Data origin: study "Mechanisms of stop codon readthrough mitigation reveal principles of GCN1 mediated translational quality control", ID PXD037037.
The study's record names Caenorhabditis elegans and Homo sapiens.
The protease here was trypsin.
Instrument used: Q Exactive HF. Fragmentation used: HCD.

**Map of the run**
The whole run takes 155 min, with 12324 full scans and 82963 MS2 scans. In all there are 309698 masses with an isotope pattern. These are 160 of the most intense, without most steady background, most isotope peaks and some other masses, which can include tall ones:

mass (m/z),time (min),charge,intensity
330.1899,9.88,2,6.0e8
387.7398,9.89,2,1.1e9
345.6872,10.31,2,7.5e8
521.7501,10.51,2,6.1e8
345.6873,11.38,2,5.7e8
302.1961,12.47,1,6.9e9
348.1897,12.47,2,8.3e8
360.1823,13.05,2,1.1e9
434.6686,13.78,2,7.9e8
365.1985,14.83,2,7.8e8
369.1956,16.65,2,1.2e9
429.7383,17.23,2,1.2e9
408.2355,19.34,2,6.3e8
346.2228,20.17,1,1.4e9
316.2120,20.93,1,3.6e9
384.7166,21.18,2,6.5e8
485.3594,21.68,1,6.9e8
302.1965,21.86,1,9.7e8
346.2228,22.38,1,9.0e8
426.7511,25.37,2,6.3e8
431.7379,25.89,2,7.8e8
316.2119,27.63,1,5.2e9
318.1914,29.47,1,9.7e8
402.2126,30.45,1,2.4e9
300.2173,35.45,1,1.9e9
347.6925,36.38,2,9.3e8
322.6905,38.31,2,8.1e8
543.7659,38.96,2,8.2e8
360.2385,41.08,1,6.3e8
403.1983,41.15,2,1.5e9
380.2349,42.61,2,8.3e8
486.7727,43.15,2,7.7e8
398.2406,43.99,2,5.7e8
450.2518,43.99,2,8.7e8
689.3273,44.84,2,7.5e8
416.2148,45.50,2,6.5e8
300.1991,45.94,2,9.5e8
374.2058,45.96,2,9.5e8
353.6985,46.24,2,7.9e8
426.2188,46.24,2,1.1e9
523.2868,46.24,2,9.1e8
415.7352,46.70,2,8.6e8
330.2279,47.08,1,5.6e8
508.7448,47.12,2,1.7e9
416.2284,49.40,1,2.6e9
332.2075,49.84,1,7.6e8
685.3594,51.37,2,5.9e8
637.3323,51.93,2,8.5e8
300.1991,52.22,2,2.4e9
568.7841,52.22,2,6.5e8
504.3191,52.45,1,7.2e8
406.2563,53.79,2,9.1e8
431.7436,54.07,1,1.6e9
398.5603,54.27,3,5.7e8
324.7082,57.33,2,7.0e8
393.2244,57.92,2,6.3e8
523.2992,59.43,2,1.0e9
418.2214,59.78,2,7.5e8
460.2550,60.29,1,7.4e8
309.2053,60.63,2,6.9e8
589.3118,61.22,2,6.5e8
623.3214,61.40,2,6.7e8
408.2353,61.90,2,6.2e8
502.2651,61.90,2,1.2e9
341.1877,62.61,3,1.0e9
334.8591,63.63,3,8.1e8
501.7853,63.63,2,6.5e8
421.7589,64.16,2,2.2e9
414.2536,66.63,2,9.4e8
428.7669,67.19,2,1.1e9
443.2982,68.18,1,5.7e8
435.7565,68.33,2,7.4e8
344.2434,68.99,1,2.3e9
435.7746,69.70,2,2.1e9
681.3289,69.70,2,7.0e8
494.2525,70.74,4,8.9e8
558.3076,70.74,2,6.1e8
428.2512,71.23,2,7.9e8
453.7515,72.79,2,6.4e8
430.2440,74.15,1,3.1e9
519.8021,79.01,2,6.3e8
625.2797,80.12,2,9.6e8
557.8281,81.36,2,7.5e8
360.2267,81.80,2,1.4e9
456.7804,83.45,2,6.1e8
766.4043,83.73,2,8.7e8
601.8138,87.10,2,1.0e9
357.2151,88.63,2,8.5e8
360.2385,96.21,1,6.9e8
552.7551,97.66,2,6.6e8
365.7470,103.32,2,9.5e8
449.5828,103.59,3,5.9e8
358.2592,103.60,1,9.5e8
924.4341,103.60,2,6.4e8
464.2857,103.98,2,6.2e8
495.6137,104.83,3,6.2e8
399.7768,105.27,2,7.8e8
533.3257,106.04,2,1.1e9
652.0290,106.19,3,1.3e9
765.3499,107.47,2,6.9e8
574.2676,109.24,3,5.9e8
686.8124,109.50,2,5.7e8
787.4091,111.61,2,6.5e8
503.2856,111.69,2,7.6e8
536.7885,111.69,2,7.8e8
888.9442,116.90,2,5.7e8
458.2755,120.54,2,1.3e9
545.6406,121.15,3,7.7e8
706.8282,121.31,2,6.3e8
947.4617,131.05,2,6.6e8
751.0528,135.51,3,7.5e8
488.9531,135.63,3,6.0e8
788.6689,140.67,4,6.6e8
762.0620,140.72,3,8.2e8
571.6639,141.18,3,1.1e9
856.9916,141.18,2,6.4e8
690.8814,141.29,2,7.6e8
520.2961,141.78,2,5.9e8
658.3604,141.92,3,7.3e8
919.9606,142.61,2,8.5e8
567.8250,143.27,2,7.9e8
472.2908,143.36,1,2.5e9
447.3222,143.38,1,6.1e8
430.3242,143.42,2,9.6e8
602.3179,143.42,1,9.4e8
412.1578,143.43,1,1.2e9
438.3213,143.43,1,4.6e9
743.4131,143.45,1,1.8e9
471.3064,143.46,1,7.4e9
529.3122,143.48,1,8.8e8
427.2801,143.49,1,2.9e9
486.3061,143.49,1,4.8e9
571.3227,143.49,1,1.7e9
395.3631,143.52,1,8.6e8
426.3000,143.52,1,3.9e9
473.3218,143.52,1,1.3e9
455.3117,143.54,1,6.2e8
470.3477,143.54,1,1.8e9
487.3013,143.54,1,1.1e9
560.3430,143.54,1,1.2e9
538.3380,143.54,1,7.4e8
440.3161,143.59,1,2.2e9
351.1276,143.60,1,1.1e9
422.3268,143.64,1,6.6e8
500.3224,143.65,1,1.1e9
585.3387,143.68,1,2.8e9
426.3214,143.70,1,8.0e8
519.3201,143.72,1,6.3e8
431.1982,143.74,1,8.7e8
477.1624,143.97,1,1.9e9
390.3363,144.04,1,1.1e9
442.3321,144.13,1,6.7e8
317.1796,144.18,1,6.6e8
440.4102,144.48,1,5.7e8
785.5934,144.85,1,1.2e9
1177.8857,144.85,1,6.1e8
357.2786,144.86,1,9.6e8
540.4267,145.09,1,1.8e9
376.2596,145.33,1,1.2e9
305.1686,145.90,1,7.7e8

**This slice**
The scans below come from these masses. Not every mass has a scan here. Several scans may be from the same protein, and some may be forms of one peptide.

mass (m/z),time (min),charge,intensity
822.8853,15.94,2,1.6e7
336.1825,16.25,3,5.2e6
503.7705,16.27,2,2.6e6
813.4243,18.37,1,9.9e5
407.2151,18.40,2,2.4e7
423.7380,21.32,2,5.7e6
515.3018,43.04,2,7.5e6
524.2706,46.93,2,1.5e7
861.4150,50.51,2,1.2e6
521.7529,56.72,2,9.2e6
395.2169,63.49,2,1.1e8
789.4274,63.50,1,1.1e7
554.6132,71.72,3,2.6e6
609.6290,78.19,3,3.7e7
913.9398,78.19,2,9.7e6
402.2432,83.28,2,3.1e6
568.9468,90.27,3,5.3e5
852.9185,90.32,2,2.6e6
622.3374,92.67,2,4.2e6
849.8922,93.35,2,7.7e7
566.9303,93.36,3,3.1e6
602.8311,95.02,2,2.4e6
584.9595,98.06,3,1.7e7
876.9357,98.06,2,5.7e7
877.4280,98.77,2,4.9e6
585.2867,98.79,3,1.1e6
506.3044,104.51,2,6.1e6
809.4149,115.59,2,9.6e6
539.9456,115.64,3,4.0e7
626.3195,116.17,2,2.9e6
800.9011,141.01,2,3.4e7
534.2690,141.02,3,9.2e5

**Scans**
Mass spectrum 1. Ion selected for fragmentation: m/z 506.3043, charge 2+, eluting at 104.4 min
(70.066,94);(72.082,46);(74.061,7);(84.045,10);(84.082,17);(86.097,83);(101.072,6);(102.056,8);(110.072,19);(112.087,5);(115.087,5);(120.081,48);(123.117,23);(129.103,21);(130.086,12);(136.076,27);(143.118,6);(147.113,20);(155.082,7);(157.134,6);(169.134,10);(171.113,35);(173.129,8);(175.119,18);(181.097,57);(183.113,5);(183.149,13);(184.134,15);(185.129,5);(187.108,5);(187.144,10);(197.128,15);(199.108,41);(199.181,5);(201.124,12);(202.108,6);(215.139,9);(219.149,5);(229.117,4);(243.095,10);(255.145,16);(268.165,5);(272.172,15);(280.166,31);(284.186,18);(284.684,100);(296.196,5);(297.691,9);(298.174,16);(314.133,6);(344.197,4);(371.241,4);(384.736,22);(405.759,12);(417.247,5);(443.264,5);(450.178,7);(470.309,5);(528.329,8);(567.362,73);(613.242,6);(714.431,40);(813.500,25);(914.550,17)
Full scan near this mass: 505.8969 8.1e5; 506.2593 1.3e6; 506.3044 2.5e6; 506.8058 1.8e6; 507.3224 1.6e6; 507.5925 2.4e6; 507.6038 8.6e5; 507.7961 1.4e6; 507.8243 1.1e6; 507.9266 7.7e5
Putative peptide: PTVFPVVPR, 99%
Peak identities:
* 70.066 = immonium P
* 72.082 = immonium V
* 74.061 = immonium T
* 112.087 = immonium R-NH3
* 120.081 = immonium F
* 169.134 = internal PV-CO
* 171.113 = a2
* 173.129 = internal TV-CO
* 175.119 = y1
* 181.097 = b2-H2O
* 183.113 = internal TV-H2O
* 197.128 = internal PV
* 199.108 = b2
* 201.124 = internal TV
* 255.145 = y2-NH3
* 272.172 = y2
* 280.166 = b3-H2O
* 284.186 = y5²⁺
* 296.196 = internal PVV
* 298.174 = b3
* 344.197 = internal VFP
* 371.241 = y3
* 443.264 = internal VFPV
* 470.309 = y4
* 567.362 = y5
* 714.431 = y6
* 813.500 = y7
* 914.550 = y8

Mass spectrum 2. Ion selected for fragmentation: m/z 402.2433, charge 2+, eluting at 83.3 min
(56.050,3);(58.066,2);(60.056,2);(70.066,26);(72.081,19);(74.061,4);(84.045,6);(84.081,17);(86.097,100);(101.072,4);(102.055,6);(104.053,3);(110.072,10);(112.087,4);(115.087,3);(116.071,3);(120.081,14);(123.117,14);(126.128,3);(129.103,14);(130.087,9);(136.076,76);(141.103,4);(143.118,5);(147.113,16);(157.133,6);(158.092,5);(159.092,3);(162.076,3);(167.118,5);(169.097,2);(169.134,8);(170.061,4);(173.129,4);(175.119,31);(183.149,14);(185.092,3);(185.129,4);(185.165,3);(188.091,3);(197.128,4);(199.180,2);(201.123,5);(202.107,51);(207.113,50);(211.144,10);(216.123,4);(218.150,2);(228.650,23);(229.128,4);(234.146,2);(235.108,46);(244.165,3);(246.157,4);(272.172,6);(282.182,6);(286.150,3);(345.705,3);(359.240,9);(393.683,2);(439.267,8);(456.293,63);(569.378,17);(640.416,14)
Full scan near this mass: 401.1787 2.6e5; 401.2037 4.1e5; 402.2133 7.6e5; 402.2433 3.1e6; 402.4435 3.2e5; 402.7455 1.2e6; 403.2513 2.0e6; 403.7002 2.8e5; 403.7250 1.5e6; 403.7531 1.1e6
Putative peptide: YALPLAR, 99%
Peak identities:
* 70.066 = immonium P
* 86.097 = immonium L/I
* 112.087 = immonium R-NH3
* 136.076 = immonium Y
* 157.133 = internal AL-CO
* 158.092 = y1-NH3
* 175.119 = y1
* 183.149 = internal LP-CO
* 185.129 = internal AL
* 207.113 = a2
* 211.144 = internal LP
* 228.650 = y4²⁺
* 229.128 = y2-NH3
* 235.108 = b2
* 246.157 = y2
* 282.182 = internal ALP
* 359.240 = y3
* 439.267 = y4-NH3
* 456.293 = y4
* 569.378 = y5
* 640.416 = y6

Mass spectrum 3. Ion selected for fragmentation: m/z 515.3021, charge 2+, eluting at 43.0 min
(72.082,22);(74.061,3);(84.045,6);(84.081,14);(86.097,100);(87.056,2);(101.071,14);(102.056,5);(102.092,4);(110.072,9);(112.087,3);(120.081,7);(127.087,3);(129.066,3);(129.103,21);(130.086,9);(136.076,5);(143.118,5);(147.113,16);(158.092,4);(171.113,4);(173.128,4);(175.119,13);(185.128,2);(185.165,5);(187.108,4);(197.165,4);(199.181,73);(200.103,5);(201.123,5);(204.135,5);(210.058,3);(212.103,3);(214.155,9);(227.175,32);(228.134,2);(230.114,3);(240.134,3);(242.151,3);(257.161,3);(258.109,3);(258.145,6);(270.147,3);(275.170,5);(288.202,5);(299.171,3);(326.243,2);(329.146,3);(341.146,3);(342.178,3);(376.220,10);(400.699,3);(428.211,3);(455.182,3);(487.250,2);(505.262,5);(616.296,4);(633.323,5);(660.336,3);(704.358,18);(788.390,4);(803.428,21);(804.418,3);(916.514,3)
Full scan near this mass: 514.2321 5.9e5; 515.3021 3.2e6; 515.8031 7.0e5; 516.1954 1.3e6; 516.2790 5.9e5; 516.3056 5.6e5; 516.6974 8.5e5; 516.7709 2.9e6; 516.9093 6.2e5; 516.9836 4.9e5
Putative peptide: LLVAQETQK, 99%
Peak identities:
* 72.082 = immonium V
* 74.061 = immonium T
* 84.045 = immonium E-H2O
* 84.081 = immonium K-NH3
* 86.097 = immonium L/I
* 101.071 = immonium Q
* 102.056 = immonium E
* 129.103 = y1-H2O
* 130.086 = y1-NH3
* 143.118 = internal VA-CO
* 147.113 = y1
* 171.113 = internal VA
* 199.181 = a2
* 200.103 = internal AQ
* 212.103 = internal TQ-H2O
* 227.175 = b2
* 230.114 = internal TQ
* 257.161 = y2-H2O
* 258.109 = internal QE
* 258.145 = y2-NH3
* 275.170 = y2
* 299.171 = internal VAQ
* 326.243 = b3
* 329.146 = internal AQE
* 376.220 = y3
* 487.250 = y4-H2O
* 505.262 = y4
* 616.296 = y5-NH3
* 633.323 = y5
* 704.358 = y6
* 803.428 = y7
* 916.514 = y8

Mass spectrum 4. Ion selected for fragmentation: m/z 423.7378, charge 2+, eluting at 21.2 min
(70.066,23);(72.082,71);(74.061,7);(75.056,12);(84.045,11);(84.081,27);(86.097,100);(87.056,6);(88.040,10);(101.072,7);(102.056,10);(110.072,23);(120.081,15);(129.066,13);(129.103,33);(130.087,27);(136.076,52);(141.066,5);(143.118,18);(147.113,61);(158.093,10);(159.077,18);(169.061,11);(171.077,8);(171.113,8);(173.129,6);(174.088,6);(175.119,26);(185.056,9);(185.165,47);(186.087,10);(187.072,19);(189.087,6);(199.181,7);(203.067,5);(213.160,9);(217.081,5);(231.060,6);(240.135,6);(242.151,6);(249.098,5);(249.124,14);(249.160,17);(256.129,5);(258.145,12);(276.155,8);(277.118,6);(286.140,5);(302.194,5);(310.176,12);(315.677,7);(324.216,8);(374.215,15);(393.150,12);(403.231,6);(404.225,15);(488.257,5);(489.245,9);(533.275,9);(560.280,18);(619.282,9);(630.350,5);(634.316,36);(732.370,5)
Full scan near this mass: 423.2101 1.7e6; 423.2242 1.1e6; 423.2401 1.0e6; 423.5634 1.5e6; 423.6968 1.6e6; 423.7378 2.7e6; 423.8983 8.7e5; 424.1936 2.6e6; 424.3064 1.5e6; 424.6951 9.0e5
Putative peptide: VITEASAR, 95%
Peak identities:
* 72.082 = immonium V
* 74.061 = immonium T
* 84.045 = immonium E-H2O
* 86.097 = immonium L/I
* 102.056 = immonium E
* 158.093 = y1-NH3
* 175.119 = y1
* 185.165 = a2
* 213.160 = b2
* 404.225 = y4
* 634.316 = y6

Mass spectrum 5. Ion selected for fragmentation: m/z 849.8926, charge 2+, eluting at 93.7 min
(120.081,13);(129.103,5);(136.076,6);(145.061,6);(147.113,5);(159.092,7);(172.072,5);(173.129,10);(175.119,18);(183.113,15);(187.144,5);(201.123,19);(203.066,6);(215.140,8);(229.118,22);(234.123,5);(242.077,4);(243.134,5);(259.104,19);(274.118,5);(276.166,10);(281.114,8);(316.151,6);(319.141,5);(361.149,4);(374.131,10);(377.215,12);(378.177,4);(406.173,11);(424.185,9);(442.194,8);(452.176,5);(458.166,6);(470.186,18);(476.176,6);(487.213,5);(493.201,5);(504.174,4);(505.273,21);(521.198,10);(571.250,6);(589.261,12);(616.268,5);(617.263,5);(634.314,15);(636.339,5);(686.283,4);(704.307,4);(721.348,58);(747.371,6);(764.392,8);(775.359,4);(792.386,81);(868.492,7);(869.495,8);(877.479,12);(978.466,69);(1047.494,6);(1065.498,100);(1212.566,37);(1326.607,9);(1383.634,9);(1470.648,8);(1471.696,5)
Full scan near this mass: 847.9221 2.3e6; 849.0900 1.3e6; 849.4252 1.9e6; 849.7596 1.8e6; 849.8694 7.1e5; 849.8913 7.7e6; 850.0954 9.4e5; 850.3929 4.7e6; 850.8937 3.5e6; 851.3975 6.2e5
Putative peptide: LDSGNFSWASEQTTR, 99%
Peak identities:
* 120.081 = immonium F
* 145.061 = internal SG
* 159.092 = immonium W
* 172.072 = internal GN
* 175.119 = y1
* 201.123 = a2
* 203.066 = internal DS
* 229.118 = b2
* 259.104 = internal SGN
* 274.118 = internal SW
* 276.166 = y2
* 316.151 = b3
* 319.141 = internal GNF
* 374.131 = internal DSGN
* 377.215 = y3
* 406.173 = internal SGNF
* 470.186 = b5-NH3
* 487.213 = b5
* 505.273 = y4
* 616.268 = b6-H2O
* 617.263 = b6-NH3
* 634.314 = y5
* 721.348 = y6
* 775.359 = y7-NH3
* 792.386 = y7
* 978.466 = y8
* 1047.494 = y9-H2O
* 1065.498 = y9
* 1212.566 = y10
* 1326.607 = y11
* 1383.634 = y12

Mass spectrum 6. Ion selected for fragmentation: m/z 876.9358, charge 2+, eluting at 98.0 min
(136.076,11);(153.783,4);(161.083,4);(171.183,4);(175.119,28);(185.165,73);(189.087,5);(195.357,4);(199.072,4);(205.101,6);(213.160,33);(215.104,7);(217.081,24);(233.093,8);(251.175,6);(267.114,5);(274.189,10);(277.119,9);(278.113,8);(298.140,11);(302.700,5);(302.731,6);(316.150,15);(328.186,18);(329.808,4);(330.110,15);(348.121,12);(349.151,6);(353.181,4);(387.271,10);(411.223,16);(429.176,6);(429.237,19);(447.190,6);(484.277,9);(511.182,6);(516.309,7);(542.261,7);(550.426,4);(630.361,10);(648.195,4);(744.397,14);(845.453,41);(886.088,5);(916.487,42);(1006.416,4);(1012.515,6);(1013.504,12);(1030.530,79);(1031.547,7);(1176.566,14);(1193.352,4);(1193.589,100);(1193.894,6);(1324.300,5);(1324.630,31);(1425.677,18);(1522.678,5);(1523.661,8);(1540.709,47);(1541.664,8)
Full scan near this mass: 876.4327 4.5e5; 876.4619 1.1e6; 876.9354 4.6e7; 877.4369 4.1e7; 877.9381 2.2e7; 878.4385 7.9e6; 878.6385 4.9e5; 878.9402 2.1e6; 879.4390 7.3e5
Putative peptide: IVDTMYNATNNELVR, 99%
Peak identities:
* 136.076 = immonium Y
* 175.119 = y1
* 185.165 = a2
* 189.087 = internal DT-CO
* 199.072 = internal DT-H2O
* 205.101 = internal TM-CO
* 213.160 = b2
* 215.104 = internal VD
* 217.081 = internal DT
* 233.093 = internal TM
* 274.189 = y2
* 278.113 = internal YN
* 298.140 = internal VDT-H2O
* 316.150 = internal VDT
* 328.186 = b3
* 330.110 = internal DTM-H2O
* 348.121 = internal DTM
* 349.151 = internal YNA
* 387.271 = y3
* 411.223 = b4-H2O
* 429.237 = b4
* 447.190 = internal VDTM
* 516.309 = y4
* 542.261 = b5-H2O
* 630.361 = y5
* 744.397 = y6
* 845.453 = y7
* 916.487 = y8
* 1012.515 = y9-H2O
* 1013.504 = y9-NH3
* 1030.530 = y9
* 1176.566 = y10-NH3
* 1193.589 = y10
* 1324.630 = y11
* 1425.677 = y12
* 1522.678 = y13-H2O
* 1523.661 = y13-NH3
* 1540.709 = y13

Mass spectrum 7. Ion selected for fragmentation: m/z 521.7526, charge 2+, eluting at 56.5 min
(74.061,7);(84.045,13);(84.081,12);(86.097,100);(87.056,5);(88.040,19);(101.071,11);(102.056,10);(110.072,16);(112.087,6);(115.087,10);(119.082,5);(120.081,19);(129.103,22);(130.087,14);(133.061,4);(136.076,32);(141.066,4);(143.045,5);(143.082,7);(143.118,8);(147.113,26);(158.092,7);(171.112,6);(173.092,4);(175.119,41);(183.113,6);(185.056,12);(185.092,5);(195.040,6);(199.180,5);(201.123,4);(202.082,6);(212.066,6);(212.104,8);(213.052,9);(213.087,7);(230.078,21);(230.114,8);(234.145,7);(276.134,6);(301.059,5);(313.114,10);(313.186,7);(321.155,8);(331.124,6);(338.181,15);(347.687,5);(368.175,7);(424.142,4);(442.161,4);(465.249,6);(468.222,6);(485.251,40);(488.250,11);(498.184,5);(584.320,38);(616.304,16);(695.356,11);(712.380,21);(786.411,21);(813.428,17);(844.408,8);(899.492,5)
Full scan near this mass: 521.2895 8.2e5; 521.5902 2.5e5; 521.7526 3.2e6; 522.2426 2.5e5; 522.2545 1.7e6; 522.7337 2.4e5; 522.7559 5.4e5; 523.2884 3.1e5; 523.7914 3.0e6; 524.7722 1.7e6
Putative peptide: no confident match

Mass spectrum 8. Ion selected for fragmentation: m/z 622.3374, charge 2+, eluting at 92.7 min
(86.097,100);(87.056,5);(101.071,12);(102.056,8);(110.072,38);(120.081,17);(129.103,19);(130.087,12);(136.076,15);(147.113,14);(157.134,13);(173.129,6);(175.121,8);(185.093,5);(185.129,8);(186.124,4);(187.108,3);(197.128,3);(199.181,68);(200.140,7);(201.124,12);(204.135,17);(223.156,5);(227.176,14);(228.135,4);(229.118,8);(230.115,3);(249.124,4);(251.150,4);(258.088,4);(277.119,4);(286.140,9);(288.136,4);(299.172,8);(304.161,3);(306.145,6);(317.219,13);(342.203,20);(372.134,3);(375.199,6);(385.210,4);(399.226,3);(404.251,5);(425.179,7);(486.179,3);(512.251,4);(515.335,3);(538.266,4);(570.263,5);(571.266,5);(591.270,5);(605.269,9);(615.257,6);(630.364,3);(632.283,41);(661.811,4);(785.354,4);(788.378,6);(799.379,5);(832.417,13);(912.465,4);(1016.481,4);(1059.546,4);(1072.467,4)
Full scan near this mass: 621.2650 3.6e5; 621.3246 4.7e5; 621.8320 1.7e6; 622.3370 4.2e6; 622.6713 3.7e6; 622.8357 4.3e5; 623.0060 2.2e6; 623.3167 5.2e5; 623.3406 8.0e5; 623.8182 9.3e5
Putative peptide: ALNISDDVIQR, 80%; LIDIGVPC[+57.0215]NNK selected as M+1, 5%
More than one peptide fits the precursor and some of the fragments.
Peak identities for the leading candidate:
* 86.097 = immonium L/I
* 87.056 = immonium N
* 101.071 = immonium Q
* 157.134 = a2
* 175.121 = y1
* 185.129 = b2
* 299.172 = b3
* 515.335 = y4
* 630.364 = y5
* 832.417 = y7
* 1059.546 = y9

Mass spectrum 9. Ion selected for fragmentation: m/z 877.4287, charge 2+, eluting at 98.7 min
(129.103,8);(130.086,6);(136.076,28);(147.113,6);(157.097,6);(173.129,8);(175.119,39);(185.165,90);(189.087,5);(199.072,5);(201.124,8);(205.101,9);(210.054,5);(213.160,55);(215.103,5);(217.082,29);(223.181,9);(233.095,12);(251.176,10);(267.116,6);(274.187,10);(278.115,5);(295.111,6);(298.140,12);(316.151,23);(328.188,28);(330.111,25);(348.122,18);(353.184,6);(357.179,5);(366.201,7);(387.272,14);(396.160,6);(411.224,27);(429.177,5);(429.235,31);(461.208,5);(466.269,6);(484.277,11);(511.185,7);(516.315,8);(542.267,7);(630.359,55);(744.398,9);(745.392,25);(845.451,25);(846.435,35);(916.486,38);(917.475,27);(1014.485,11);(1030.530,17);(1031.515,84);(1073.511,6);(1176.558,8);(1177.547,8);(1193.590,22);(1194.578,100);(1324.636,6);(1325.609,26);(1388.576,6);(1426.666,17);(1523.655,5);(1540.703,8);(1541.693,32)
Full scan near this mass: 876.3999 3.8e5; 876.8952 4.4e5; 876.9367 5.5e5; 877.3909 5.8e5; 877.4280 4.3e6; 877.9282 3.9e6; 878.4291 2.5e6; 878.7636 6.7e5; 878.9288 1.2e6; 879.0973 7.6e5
Relative to scan 6, this peptide measures about 0.99 Da heavier. The peaks in common include that scan's b2, b3, b4, y1, y2, y3, y4 and y5. Shifted by that mass: scan 6's y6 to 745.392, y7 to 846.435, y8 to 917.475, y9 to 1031.515, y10 to 1194.578.
Putative peptide: IVDTMYNATN[+0.9840]NELVR, 90%; IVDTMYN[+0.9840]ATNNELVR, 5%
The peaks do not settle the modification site.
Peak identities for the leading candidate:
* 136.076 = immonium Y
* 175.119 = y1
* 185.165 = a2
* 189.087 = internal DT-CO
* 199.072 = internal DT-H2O
* 205.101 = internal TM-CO
* 213.160 = b2
* 215.103 = internal VD
* 217.082 = internal DT
* 233.095 = internal TM
* 267.116 = internal MY-CO
* 274.187 = y2
* 278.115 = internal YN
* 295.111 = internal MY
* 298.140 = internal VDT-H2O
* 316.151 = internal VDT
* 328.188 = b3
* 330.111 = internal DTM-H2O
* 348.122 = internal DTM
* 357.179 = internal NEL
* 387.272 = y3
* 396.160 = internal TMY
* 411.224 = b4-H2O
* 429.235 = b4
* 511.185 = internal DTMY
* 516.315 = y4
* 542.267 = b5-H2O
* 630.359 = y5
* 745.392 = y6
* 846.435 = y7
* 917.475 = y8
* 1014.485 = y9-NH3
* 1031.515 = y9
* 1176.558 = y10-H2O
* 1177.547 = y10-NH3
* 1194.578 = y10
* 1325.609 = y11
* 1426.666 = y12
* 1541.693 = y13

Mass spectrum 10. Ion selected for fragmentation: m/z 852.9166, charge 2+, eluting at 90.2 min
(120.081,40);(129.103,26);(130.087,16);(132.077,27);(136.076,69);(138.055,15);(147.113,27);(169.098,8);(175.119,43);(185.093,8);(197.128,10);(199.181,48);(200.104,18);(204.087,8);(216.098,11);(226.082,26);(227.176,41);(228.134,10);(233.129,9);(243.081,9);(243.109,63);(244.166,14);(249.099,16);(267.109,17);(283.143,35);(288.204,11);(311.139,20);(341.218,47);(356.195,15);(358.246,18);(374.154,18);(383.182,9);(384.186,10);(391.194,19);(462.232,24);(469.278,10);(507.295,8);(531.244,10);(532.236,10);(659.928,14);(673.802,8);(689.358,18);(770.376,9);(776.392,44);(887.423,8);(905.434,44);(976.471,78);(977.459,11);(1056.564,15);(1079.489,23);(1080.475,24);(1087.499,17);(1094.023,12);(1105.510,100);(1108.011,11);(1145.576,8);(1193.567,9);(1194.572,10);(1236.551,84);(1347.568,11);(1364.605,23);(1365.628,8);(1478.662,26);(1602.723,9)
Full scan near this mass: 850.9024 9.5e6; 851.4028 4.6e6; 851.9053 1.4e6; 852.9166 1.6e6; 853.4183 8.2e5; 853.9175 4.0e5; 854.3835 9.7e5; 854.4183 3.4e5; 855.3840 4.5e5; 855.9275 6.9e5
Putative peptide: LLNQMEAESNLASER, 99%
Peak identities:
* 175.119 = y1
* 199.181 = a2
* 227.176 = b2
* 228.134 = internal LN
* 243.109 = internal NQ
* 341.218 = b3
* 356.195 = internal LNQ
* 391.194 = y3
* 462.232 = y4
* 469.278 = b4
* 673.802 = y12-H2O²⁺
* 689.358 = y6
* 776.392 = y7
* 887.423 = y8-H2O
* 905.434 = y8
* 976.471 = y9
* 1087.499 = y10-H2O
* 1105.510 = y10
* 1236.551 = y11
* 1364.605 = y12
* 1478.662 = y13

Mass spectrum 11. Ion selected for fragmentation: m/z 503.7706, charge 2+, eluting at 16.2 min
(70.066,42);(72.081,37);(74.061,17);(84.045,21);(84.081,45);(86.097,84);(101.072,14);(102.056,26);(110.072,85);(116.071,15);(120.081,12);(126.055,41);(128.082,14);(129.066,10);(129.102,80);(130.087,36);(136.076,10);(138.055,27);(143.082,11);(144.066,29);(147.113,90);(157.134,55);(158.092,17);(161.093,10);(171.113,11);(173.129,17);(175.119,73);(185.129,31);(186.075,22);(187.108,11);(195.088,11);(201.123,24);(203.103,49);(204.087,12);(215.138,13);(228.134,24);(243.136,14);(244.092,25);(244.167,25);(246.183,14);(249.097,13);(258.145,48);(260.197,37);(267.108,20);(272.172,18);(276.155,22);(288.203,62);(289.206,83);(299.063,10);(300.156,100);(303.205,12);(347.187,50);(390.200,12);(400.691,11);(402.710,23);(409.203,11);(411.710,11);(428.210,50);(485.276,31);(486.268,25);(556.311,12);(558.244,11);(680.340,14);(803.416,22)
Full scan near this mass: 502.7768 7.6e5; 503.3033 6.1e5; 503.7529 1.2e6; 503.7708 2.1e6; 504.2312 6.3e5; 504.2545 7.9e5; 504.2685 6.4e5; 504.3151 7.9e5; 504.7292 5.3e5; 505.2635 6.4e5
Putative peptide: AIEHGAKPPS, 95%
Peak identities:
* 70.066 = immonium P
* 84.045 = immonium E-H2O
* 84.081 = immonium K-NH3
* 86.097 = immonium L/I
* 102.056 = immonium E
* 110.072 = immonium H
* 157.134 = a2
* 185.129 = b2
* 203.103 = y2
* 300.156 = y3
* 347.187 = y7²⁺
* 411.710 = y8²⁺
* 556.311 = y6

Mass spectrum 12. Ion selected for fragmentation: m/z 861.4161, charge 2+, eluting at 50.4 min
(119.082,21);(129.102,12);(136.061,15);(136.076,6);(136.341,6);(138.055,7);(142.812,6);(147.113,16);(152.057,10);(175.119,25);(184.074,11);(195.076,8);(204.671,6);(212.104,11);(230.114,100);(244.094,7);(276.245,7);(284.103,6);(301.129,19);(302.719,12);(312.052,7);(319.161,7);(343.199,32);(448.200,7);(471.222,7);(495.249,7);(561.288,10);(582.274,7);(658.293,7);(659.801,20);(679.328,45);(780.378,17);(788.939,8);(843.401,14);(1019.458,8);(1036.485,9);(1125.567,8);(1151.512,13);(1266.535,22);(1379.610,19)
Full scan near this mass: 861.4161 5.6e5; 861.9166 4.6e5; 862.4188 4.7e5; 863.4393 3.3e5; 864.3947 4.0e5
Putative peptide: TQLLDDQQTPSSSSSK, 99%
Peak identities:
* 129.102 = y1-H2O
* 147.113 = y1
* 212.104 = b2-H2O
* 230.114 = b2
* 244.094 = internal DQ
* 343.199 = b3
* 495.249 = y5
* 582.274 = y6
* 679.328 = y7
* 780.378 = y8
* 1019.458 = y10-NH3
* 1036.485 = y10
* 1151.512 = y11
* 1266.535 = y12
* 1379.610 = y13

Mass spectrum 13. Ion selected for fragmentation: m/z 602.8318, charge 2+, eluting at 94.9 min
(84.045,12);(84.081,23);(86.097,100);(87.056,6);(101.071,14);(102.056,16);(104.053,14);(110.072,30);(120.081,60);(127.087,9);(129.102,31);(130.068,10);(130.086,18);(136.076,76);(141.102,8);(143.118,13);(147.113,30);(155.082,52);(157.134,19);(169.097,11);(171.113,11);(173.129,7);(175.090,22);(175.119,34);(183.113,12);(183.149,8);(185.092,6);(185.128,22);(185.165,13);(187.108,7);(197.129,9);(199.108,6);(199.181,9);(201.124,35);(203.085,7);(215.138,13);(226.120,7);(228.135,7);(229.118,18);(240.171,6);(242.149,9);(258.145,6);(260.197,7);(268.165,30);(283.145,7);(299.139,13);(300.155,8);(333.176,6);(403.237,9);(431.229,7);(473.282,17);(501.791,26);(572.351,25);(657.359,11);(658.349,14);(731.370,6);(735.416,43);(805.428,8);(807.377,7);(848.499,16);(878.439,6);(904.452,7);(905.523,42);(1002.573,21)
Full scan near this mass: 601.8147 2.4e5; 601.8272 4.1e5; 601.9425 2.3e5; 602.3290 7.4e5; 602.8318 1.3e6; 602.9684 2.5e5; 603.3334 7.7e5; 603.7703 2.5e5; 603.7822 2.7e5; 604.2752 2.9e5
Putative peptide: MAPGLYVQAVR, 99%
Peak identities:
* 84.045 = immonium Q-NH3
* 86.097 = immonium L/I
* 101.071 = immonium Q
* 104.053 = immonium M
* 136.076 = immonium Y
* 175.090 = a2
* 175.119 = y1
* 203.085 = b2
* 226.120 = internal APG
* 268.165 = internal PGL
* 431.229 = internal PGLY
* 473.282 = y4
* 501.791 = y9²⁺
* 572.351 = y5
* 735.416 = y6
* 848.499 = y7
* 905.523 = y8
* 1002.573 = y9

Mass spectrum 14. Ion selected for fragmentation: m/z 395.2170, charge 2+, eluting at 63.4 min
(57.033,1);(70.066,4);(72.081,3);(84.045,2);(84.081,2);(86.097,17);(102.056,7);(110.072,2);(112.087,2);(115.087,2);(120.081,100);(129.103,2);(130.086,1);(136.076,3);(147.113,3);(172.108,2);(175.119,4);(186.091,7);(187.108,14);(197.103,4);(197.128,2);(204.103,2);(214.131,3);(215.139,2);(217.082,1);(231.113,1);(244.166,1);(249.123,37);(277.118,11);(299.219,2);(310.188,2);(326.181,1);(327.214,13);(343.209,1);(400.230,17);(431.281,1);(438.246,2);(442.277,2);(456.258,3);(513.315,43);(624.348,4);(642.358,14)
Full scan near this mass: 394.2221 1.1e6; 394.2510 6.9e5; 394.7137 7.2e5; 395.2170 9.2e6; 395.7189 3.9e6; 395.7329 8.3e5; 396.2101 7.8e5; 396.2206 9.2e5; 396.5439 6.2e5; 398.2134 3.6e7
Putative peptide: FELGRPA, 99%
Peak identities:
* 70.066 = immonium P
* 84.045 = immonium E-H2O
* 86.097 = immonium L/I
* 102.056 = immonium E
* 112.087 = immonium R-NH3
* 120.081 = immonium F
* 187.108 = y2
* 214.131 = internal GR
* 249.123 = a2
* 277.118 = b2
* 326.181 = y3-NH3
* 327.214 = internal LGR
* 343.209 = y3
* 400.230 = y4
* 456.258 = internal ELGR
* 513.315 = y5
* 624.348 = y6-H2O
* 642.358 = y6

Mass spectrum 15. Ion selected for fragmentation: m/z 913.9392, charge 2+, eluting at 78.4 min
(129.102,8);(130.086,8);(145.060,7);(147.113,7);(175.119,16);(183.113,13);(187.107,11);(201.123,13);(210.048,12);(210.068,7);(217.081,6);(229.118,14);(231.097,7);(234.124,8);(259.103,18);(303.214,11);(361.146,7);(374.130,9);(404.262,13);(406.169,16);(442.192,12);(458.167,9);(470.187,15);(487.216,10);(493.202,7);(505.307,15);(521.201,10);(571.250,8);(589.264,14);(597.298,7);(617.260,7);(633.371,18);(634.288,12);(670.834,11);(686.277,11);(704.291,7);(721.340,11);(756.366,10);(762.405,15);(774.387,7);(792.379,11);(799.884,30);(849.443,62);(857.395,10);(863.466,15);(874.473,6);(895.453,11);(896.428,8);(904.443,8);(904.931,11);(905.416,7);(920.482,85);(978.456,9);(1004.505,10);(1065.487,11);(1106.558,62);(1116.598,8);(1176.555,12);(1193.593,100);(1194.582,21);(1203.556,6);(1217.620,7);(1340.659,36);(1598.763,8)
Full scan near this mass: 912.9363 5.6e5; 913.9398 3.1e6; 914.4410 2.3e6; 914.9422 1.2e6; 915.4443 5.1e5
Against scan 5, this peptide measures about 128.09 Da heavier. Recurring here: scan 5's b2 and b5. Shifted by that mass: scan 5's y1 to 303.214 (y2 here), y2 to 404.262 (y3 here), y3 to 505.307 (y4 here), y4 to 633.371 (y5 here), y5 to 762.405 (y6 here).
Putative peptide: LDSGNFSWASEQTTRK, 99%
Peak identities:
* 129.102 = y1-H2O
* 130.086 = y1-NH3
* 145.060 = internal SG
* 147.113 = y1
* 201.123 = a2
* 217.081 = internal SE
* 229.118 = b2
* 259.103 = internal SGN
* 303.214 = y2
* 374.130 = internal DSGN
* 404.262 = y3
* 470.187 = b5-NH3
* 487.216 = b5
* 505.307 = y4
* 597.298 = y10²⁺
* 617.260 = b6-NH3
* 633.371 = y5
* 634.288 = b6
* 670.834 = y11²⁺
* 704.291 = b7-NH3
* 756.366 = y13²⁺
* 762.405 = y6
* 799.884 = y14²⁺
* 849.443 = y7
* 857.395 = y15²⁺
* 904.931 = prec-H2O²⁺
* 905.416 = prec-NH3²⁺
* 920.482 = y8
* 1106.558 = y9
* 1176.555 = y10-NH3
* 1193.593 = y10
* 1340.659 = y11
* 1598.763 = y14

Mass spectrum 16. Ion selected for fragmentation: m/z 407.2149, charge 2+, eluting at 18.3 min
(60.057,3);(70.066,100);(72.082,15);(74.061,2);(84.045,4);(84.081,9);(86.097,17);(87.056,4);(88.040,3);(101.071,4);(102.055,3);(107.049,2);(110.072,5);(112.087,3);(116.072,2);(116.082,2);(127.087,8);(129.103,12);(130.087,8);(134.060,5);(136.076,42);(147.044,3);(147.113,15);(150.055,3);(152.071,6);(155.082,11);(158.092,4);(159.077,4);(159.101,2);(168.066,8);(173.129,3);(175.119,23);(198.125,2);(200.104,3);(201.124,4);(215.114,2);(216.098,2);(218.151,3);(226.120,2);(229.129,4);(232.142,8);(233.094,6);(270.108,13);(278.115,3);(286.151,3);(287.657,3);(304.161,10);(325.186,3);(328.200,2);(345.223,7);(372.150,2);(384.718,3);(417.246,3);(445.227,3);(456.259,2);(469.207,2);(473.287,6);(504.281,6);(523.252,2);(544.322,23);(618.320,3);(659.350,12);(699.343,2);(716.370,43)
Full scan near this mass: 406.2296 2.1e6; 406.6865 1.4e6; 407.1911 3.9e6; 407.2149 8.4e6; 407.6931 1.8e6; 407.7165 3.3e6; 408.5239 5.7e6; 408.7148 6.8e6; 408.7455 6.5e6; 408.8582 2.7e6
Putative peptide: PGDAQIGR, 99%
Peak identities:
* 70.066 = immonium P
* 84.045 = immonium Q-NH3
* 86.097 = immonium L/I
* 88.040 = immonium D
* 101.071 = immonium Q
* 112.087 = immonium R-NH3
* 127.087 = a2
* 155.082 = b2
* 158.092 = y1-NH3
* 175.119 = y1
* 200.104 = internal AQ
* 215.114 = y2-NH3
* 232.142 = y2
* 270.108 = b3
* 328.200 = y3-NH3
* 345.223 = y3
* 372.150 = internal GDAQ
* 456.259 = y4-NH3
* 469.207 = b5
* 473.287 = y4
* 544.322 = y5
* 659.350 = y6
* 699.343 = y7-NH3
* 716.370 = y7

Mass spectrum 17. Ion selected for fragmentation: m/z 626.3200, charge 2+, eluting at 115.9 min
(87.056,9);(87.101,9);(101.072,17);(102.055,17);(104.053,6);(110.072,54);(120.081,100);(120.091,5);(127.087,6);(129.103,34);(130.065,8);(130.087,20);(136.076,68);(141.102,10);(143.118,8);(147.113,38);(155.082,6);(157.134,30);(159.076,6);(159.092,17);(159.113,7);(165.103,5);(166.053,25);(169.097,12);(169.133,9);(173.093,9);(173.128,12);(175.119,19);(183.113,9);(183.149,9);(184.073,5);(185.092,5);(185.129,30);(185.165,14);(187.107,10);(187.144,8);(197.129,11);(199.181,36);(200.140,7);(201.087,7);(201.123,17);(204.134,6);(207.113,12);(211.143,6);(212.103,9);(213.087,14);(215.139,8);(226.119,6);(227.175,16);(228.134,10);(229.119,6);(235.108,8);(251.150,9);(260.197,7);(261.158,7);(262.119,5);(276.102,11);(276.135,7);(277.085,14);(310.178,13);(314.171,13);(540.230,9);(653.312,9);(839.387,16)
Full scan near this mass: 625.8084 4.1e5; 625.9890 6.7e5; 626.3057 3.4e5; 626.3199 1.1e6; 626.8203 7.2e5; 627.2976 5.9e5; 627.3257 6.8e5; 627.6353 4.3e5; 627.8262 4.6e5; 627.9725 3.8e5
Putative peptide: LAEVWLDDYK, 99%
Peak identities:
* 102.055 = immonium E
* 129.103 = y1-H2O
* 130.087 = y1-NH3
* 136.076 = immonium Y
* 147.113 = y1
* 157.134 = a2
* 159.092 = immonium W
* 185.129 = b2
* 310.178 = y2
* 314.171 = b3
* 540.230 = y4
* 653.312 = y5
* 839.387 = y6

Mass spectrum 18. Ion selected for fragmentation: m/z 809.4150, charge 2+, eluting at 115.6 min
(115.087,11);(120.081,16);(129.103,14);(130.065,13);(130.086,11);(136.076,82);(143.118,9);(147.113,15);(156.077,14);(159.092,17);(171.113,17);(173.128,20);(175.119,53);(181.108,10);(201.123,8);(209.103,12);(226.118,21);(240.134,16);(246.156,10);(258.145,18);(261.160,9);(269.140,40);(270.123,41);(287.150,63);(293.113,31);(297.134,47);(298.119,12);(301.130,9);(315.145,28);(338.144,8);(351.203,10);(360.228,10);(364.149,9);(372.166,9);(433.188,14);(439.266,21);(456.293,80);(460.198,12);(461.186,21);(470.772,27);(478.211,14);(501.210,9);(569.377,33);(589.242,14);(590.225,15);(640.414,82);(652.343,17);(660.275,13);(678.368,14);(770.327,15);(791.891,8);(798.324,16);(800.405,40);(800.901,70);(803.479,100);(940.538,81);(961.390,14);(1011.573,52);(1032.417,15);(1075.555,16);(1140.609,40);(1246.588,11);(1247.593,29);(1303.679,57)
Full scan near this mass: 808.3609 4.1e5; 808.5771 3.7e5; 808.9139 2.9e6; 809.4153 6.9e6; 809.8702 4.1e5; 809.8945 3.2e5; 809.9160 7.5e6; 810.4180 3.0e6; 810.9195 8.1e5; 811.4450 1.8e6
Relative to scan 2, this peptide measures about 814.34 Da heavier. The peaks in common include scan 2's y1, y2, y4, y5 and y6.
Putative peptide: QWYEAHYALPLAR, 99%
Peak identities:
* 136.076 = immonium Y
* 159.092 = immonium W
* 175.119 = y1
* 181.108 = internal AH-CO
* 209.103 = internal AH
* 246.156 = y2
* 287.150 = a2
* 293.113 = internal YE
* 297.134 = b2-H2O
* 298.119 = b2-NH3
* 301.130 = internal HY
* 315.145 = b2
* 338.144 = internal EAH
* 364.149 = internal YEA
* 372.166 = internal AHY
* 439.266 = y4-NH3
* 456.293 = y4
* 460.198 = b3-H2O
* 461.186 = b3-NH3
* 470.772 = y8²⁺
* 478.211 = b3
* 501.210 = internal YEAH
* 569.377 = y5
* 589.242 = b4-H2O
* 590.225 = b4-NH3
* 640.414 = y6
* 652.343 = y11²⁺
* 660.275 = b5-H2O
* 798.324 = b6-NH3
* 800.405 = prec-H2O²⁺
* 800.901 = prec-NH3²⁺
* 803.479 = y7
* 940.538 = y8
* 961.390 = b7-NH3
* 1011.573 = y9
* 1032.417 = b8-NH3
* 1140.609 = y10
* 1303.679 = y11

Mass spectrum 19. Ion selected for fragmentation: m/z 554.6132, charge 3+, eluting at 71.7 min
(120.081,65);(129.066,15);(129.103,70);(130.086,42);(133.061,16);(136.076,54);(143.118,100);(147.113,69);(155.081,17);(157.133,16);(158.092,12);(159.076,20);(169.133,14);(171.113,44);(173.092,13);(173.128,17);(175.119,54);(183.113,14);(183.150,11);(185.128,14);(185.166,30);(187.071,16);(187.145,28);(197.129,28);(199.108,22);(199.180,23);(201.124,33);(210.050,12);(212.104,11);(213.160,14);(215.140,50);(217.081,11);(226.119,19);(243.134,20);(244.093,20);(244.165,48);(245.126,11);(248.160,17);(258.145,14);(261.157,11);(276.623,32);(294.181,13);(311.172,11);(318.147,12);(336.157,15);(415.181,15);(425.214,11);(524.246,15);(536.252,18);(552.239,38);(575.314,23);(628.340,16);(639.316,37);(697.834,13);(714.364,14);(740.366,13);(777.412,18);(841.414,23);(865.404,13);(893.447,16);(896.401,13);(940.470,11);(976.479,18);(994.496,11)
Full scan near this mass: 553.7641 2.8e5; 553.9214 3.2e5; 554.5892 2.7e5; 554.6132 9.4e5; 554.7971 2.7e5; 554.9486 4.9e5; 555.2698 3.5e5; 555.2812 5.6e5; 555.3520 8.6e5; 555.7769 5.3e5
Putative peptide: AVPTSEHVTTPFM[+15.9949]TK, 99%
Peak identities:
* 120.081 = immonium F
* 129.103 = y1-H2O
* 130.086 = y1-NH3
* 143.118 = a2
* 147.113 = y1
* 171.113 = b2
* 248.160 = y2
* 415.181 = internal PTSE
* 552.239 = internal PTSEH
* 639.316 = y5
* 697.834 = y12²⁺
* 740.366 = y6
* 777.412 = y7-CH4SO
* 841.414 = y7

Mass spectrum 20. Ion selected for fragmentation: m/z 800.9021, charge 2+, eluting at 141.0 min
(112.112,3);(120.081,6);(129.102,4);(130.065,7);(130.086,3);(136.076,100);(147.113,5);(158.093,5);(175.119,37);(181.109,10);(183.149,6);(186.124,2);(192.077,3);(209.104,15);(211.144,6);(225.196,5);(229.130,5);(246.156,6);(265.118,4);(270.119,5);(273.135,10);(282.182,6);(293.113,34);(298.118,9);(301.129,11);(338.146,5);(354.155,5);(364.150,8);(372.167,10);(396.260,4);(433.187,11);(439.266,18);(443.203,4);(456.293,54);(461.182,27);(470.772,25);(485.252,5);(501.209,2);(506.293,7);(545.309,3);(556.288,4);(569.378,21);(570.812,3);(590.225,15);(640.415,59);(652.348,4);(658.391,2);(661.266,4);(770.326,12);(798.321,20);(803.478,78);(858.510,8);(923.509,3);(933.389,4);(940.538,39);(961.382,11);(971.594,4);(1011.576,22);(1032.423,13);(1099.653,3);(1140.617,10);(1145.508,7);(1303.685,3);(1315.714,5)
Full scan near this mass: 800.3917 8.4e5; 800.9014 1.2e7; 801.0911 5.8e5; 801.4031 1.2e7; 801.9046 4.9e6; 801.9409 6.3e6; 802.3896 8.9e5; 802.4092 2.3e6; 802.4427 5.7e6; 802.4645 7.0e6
Against scan 18, the neutral mass is about 17.03 Da lighter. The peaks in common include that scan's y6, y7, y8, y8²⁺, y9, y10, y11 and y11²⁺. Shifted by that mass: scan 18's b2 to 298.118, b3 to 461.182.
Putative peptide: [-17.0265]-QWYEAHYALPLAR, 99%
Peak identities:
* 136.076 = immonium Y
* 158.093 = y1-NH3
* 175.119 = y1
* 181.109 = internal AH-CO
* 183.149 = internal LP-CO
* 209.104 = internal AH
* 211.144 = internal LP
* 229.130 = y2-NH3
* 246.156 = y2
* 265.118 = internal YE-CO
* 273.135 = internal HY-CO
* 282.182 = internal ALP
* 293.113 = internal YE
* 298.118 = b2
* 301.129 = internal HY
* 338.146 = internal EAH
* 364.150 = internal YEA
* 372.167 = internal AHY
* 433.187 = a3
* 439.266 = y4-NH3
* 443.203 = internal AHYA
* 456.293 = y4
* 461.182 = b3
* 470.772 = y8²⁺
* 485.252 = internal HYAL
* 501.209 = internal YEAH
* 506.293 = y9²⁺
* 569.378 = y5
* 570.812 = y10²⁺
* 590.225 = b4
* 640.415 = y6
* 652.348 = y11²⁺
* 661.266 = b5
* 770.326 = a6
* 798.321 = b6
* 803.478 = y7
* 923.509 = y8-NH3
* 933.389 = a7
* 940.538 = y8
* 961.382 = b7
* 1011.576 = y9
* 1032.423 = b8
* 1140.617 = y10
* 1145.508 = b9
* 1303.685 = y11

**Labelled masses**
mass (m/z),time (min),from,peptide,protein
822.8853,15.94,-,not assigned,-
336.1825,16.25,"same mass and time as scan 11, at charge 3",AIEHGAKPPS,gly-5
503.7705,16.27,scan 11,AIEHGAKPPS,gly-5
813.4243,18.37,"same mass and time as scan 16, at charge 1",PGDAQIGR,eif-3.F
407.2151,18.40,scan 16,PGDAQIGR,eif-3.F
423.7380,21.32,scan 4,VITEASAR,eif-3.F
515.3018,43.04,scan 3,LLVAQETQK,erl-1
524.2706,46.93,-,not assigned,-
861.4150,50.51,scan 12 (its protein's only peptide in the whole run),TQLLDDQQTPSSSSSK,mys-4 (rests on one peptide)
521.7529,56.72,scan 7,not assigned,-
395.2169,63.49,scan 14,FELGRPA,rps-8
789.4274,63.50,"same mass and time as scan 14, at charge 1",FELGRPA,rps-8
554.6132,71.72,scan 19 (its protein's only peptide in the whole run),AVPTSEHVTTPFM[+15.9949]TK,rpb-6 (rests on one peptide)
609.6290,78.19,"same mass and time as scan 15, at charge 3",LDSGNFSWASEQTTRK,rps-8
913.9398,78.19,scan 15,LDSGNFSWASEQTTRK,rps-8
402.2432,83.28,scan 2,YALPLAR,rps-8
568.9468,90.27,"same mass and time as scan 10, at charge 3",LLNQMEAESNLASER,erl-1
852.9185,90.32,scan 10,LLNQMEAESNLASER,erl-1
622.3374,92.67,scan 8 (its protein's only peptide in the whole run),ALNISDDVIQR (uncertain),"gss-1, if the peptide is right (rests on one peptide)"
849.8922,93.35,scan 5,LDSGNFSWASEQTTR,rps-8
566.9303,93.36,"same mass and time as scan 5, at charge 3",LDSGNFSWASEQTTR,rps-8
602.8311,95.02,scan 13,MAPGLYVQAVR,erl-1
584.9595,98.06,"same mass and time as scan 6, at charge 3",IVDTMYNATNNELVR,rps-8
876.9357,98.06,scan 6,IVDTMYNATNNELVR,rps-8
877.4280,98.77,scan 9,IVDTMYNATN[+0.9840]NELVR (site uncertain),rps-8
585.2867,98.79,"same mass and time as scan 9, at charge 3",IVDTMYNATN[+0.9840]NELVR (site uncertain),rps-8
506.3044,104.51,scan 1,PTVFPVVPR,acs-5
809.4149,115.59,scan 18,QWYEAHYALPLAR,rps-8
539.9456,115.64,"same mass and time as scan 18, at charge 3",QWYEAHYALPLAR,rps-8
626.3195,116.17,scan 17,LAEVWLDDYK,gly-5
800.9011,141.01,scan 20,[-17.0265]-QWYEAHYALPLAR,rps-8
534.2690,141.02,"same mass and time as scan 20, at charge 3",[-17.0265]-QWYEAHYALPLAR,rps-8

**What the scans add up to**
- Scans 2, 5, 6, 9, 14, 15, 18 and 20: 6 peptides of Small ribosomal subunit protein eS8 (rps-8, P48156). These scans cover residues 27-33, 60-75, 78-92 and 111-123 of its 208 residues.
- Scans 3, 10 and 13: 3 peptides of Erlin (erl-1, A3QMC6). These scans cover residues 157-167, 191-199 and 239-253 of its 312 residues.
- Scans 4 and 16: 2 peptides of Eukaryotic translation initiation factor 3 subunit F (eif-3.F, Q18967). These scans cover residues 114-121 and 235-242 of its 294 residues.
- Scans 11 and 17: 2 peptides of Polypeptide N-acetylgalactosaminyltransferase 5 (gly-5, Q95ZJ1). These scans cover residues 428-437 and 617-626 of its 626 residues.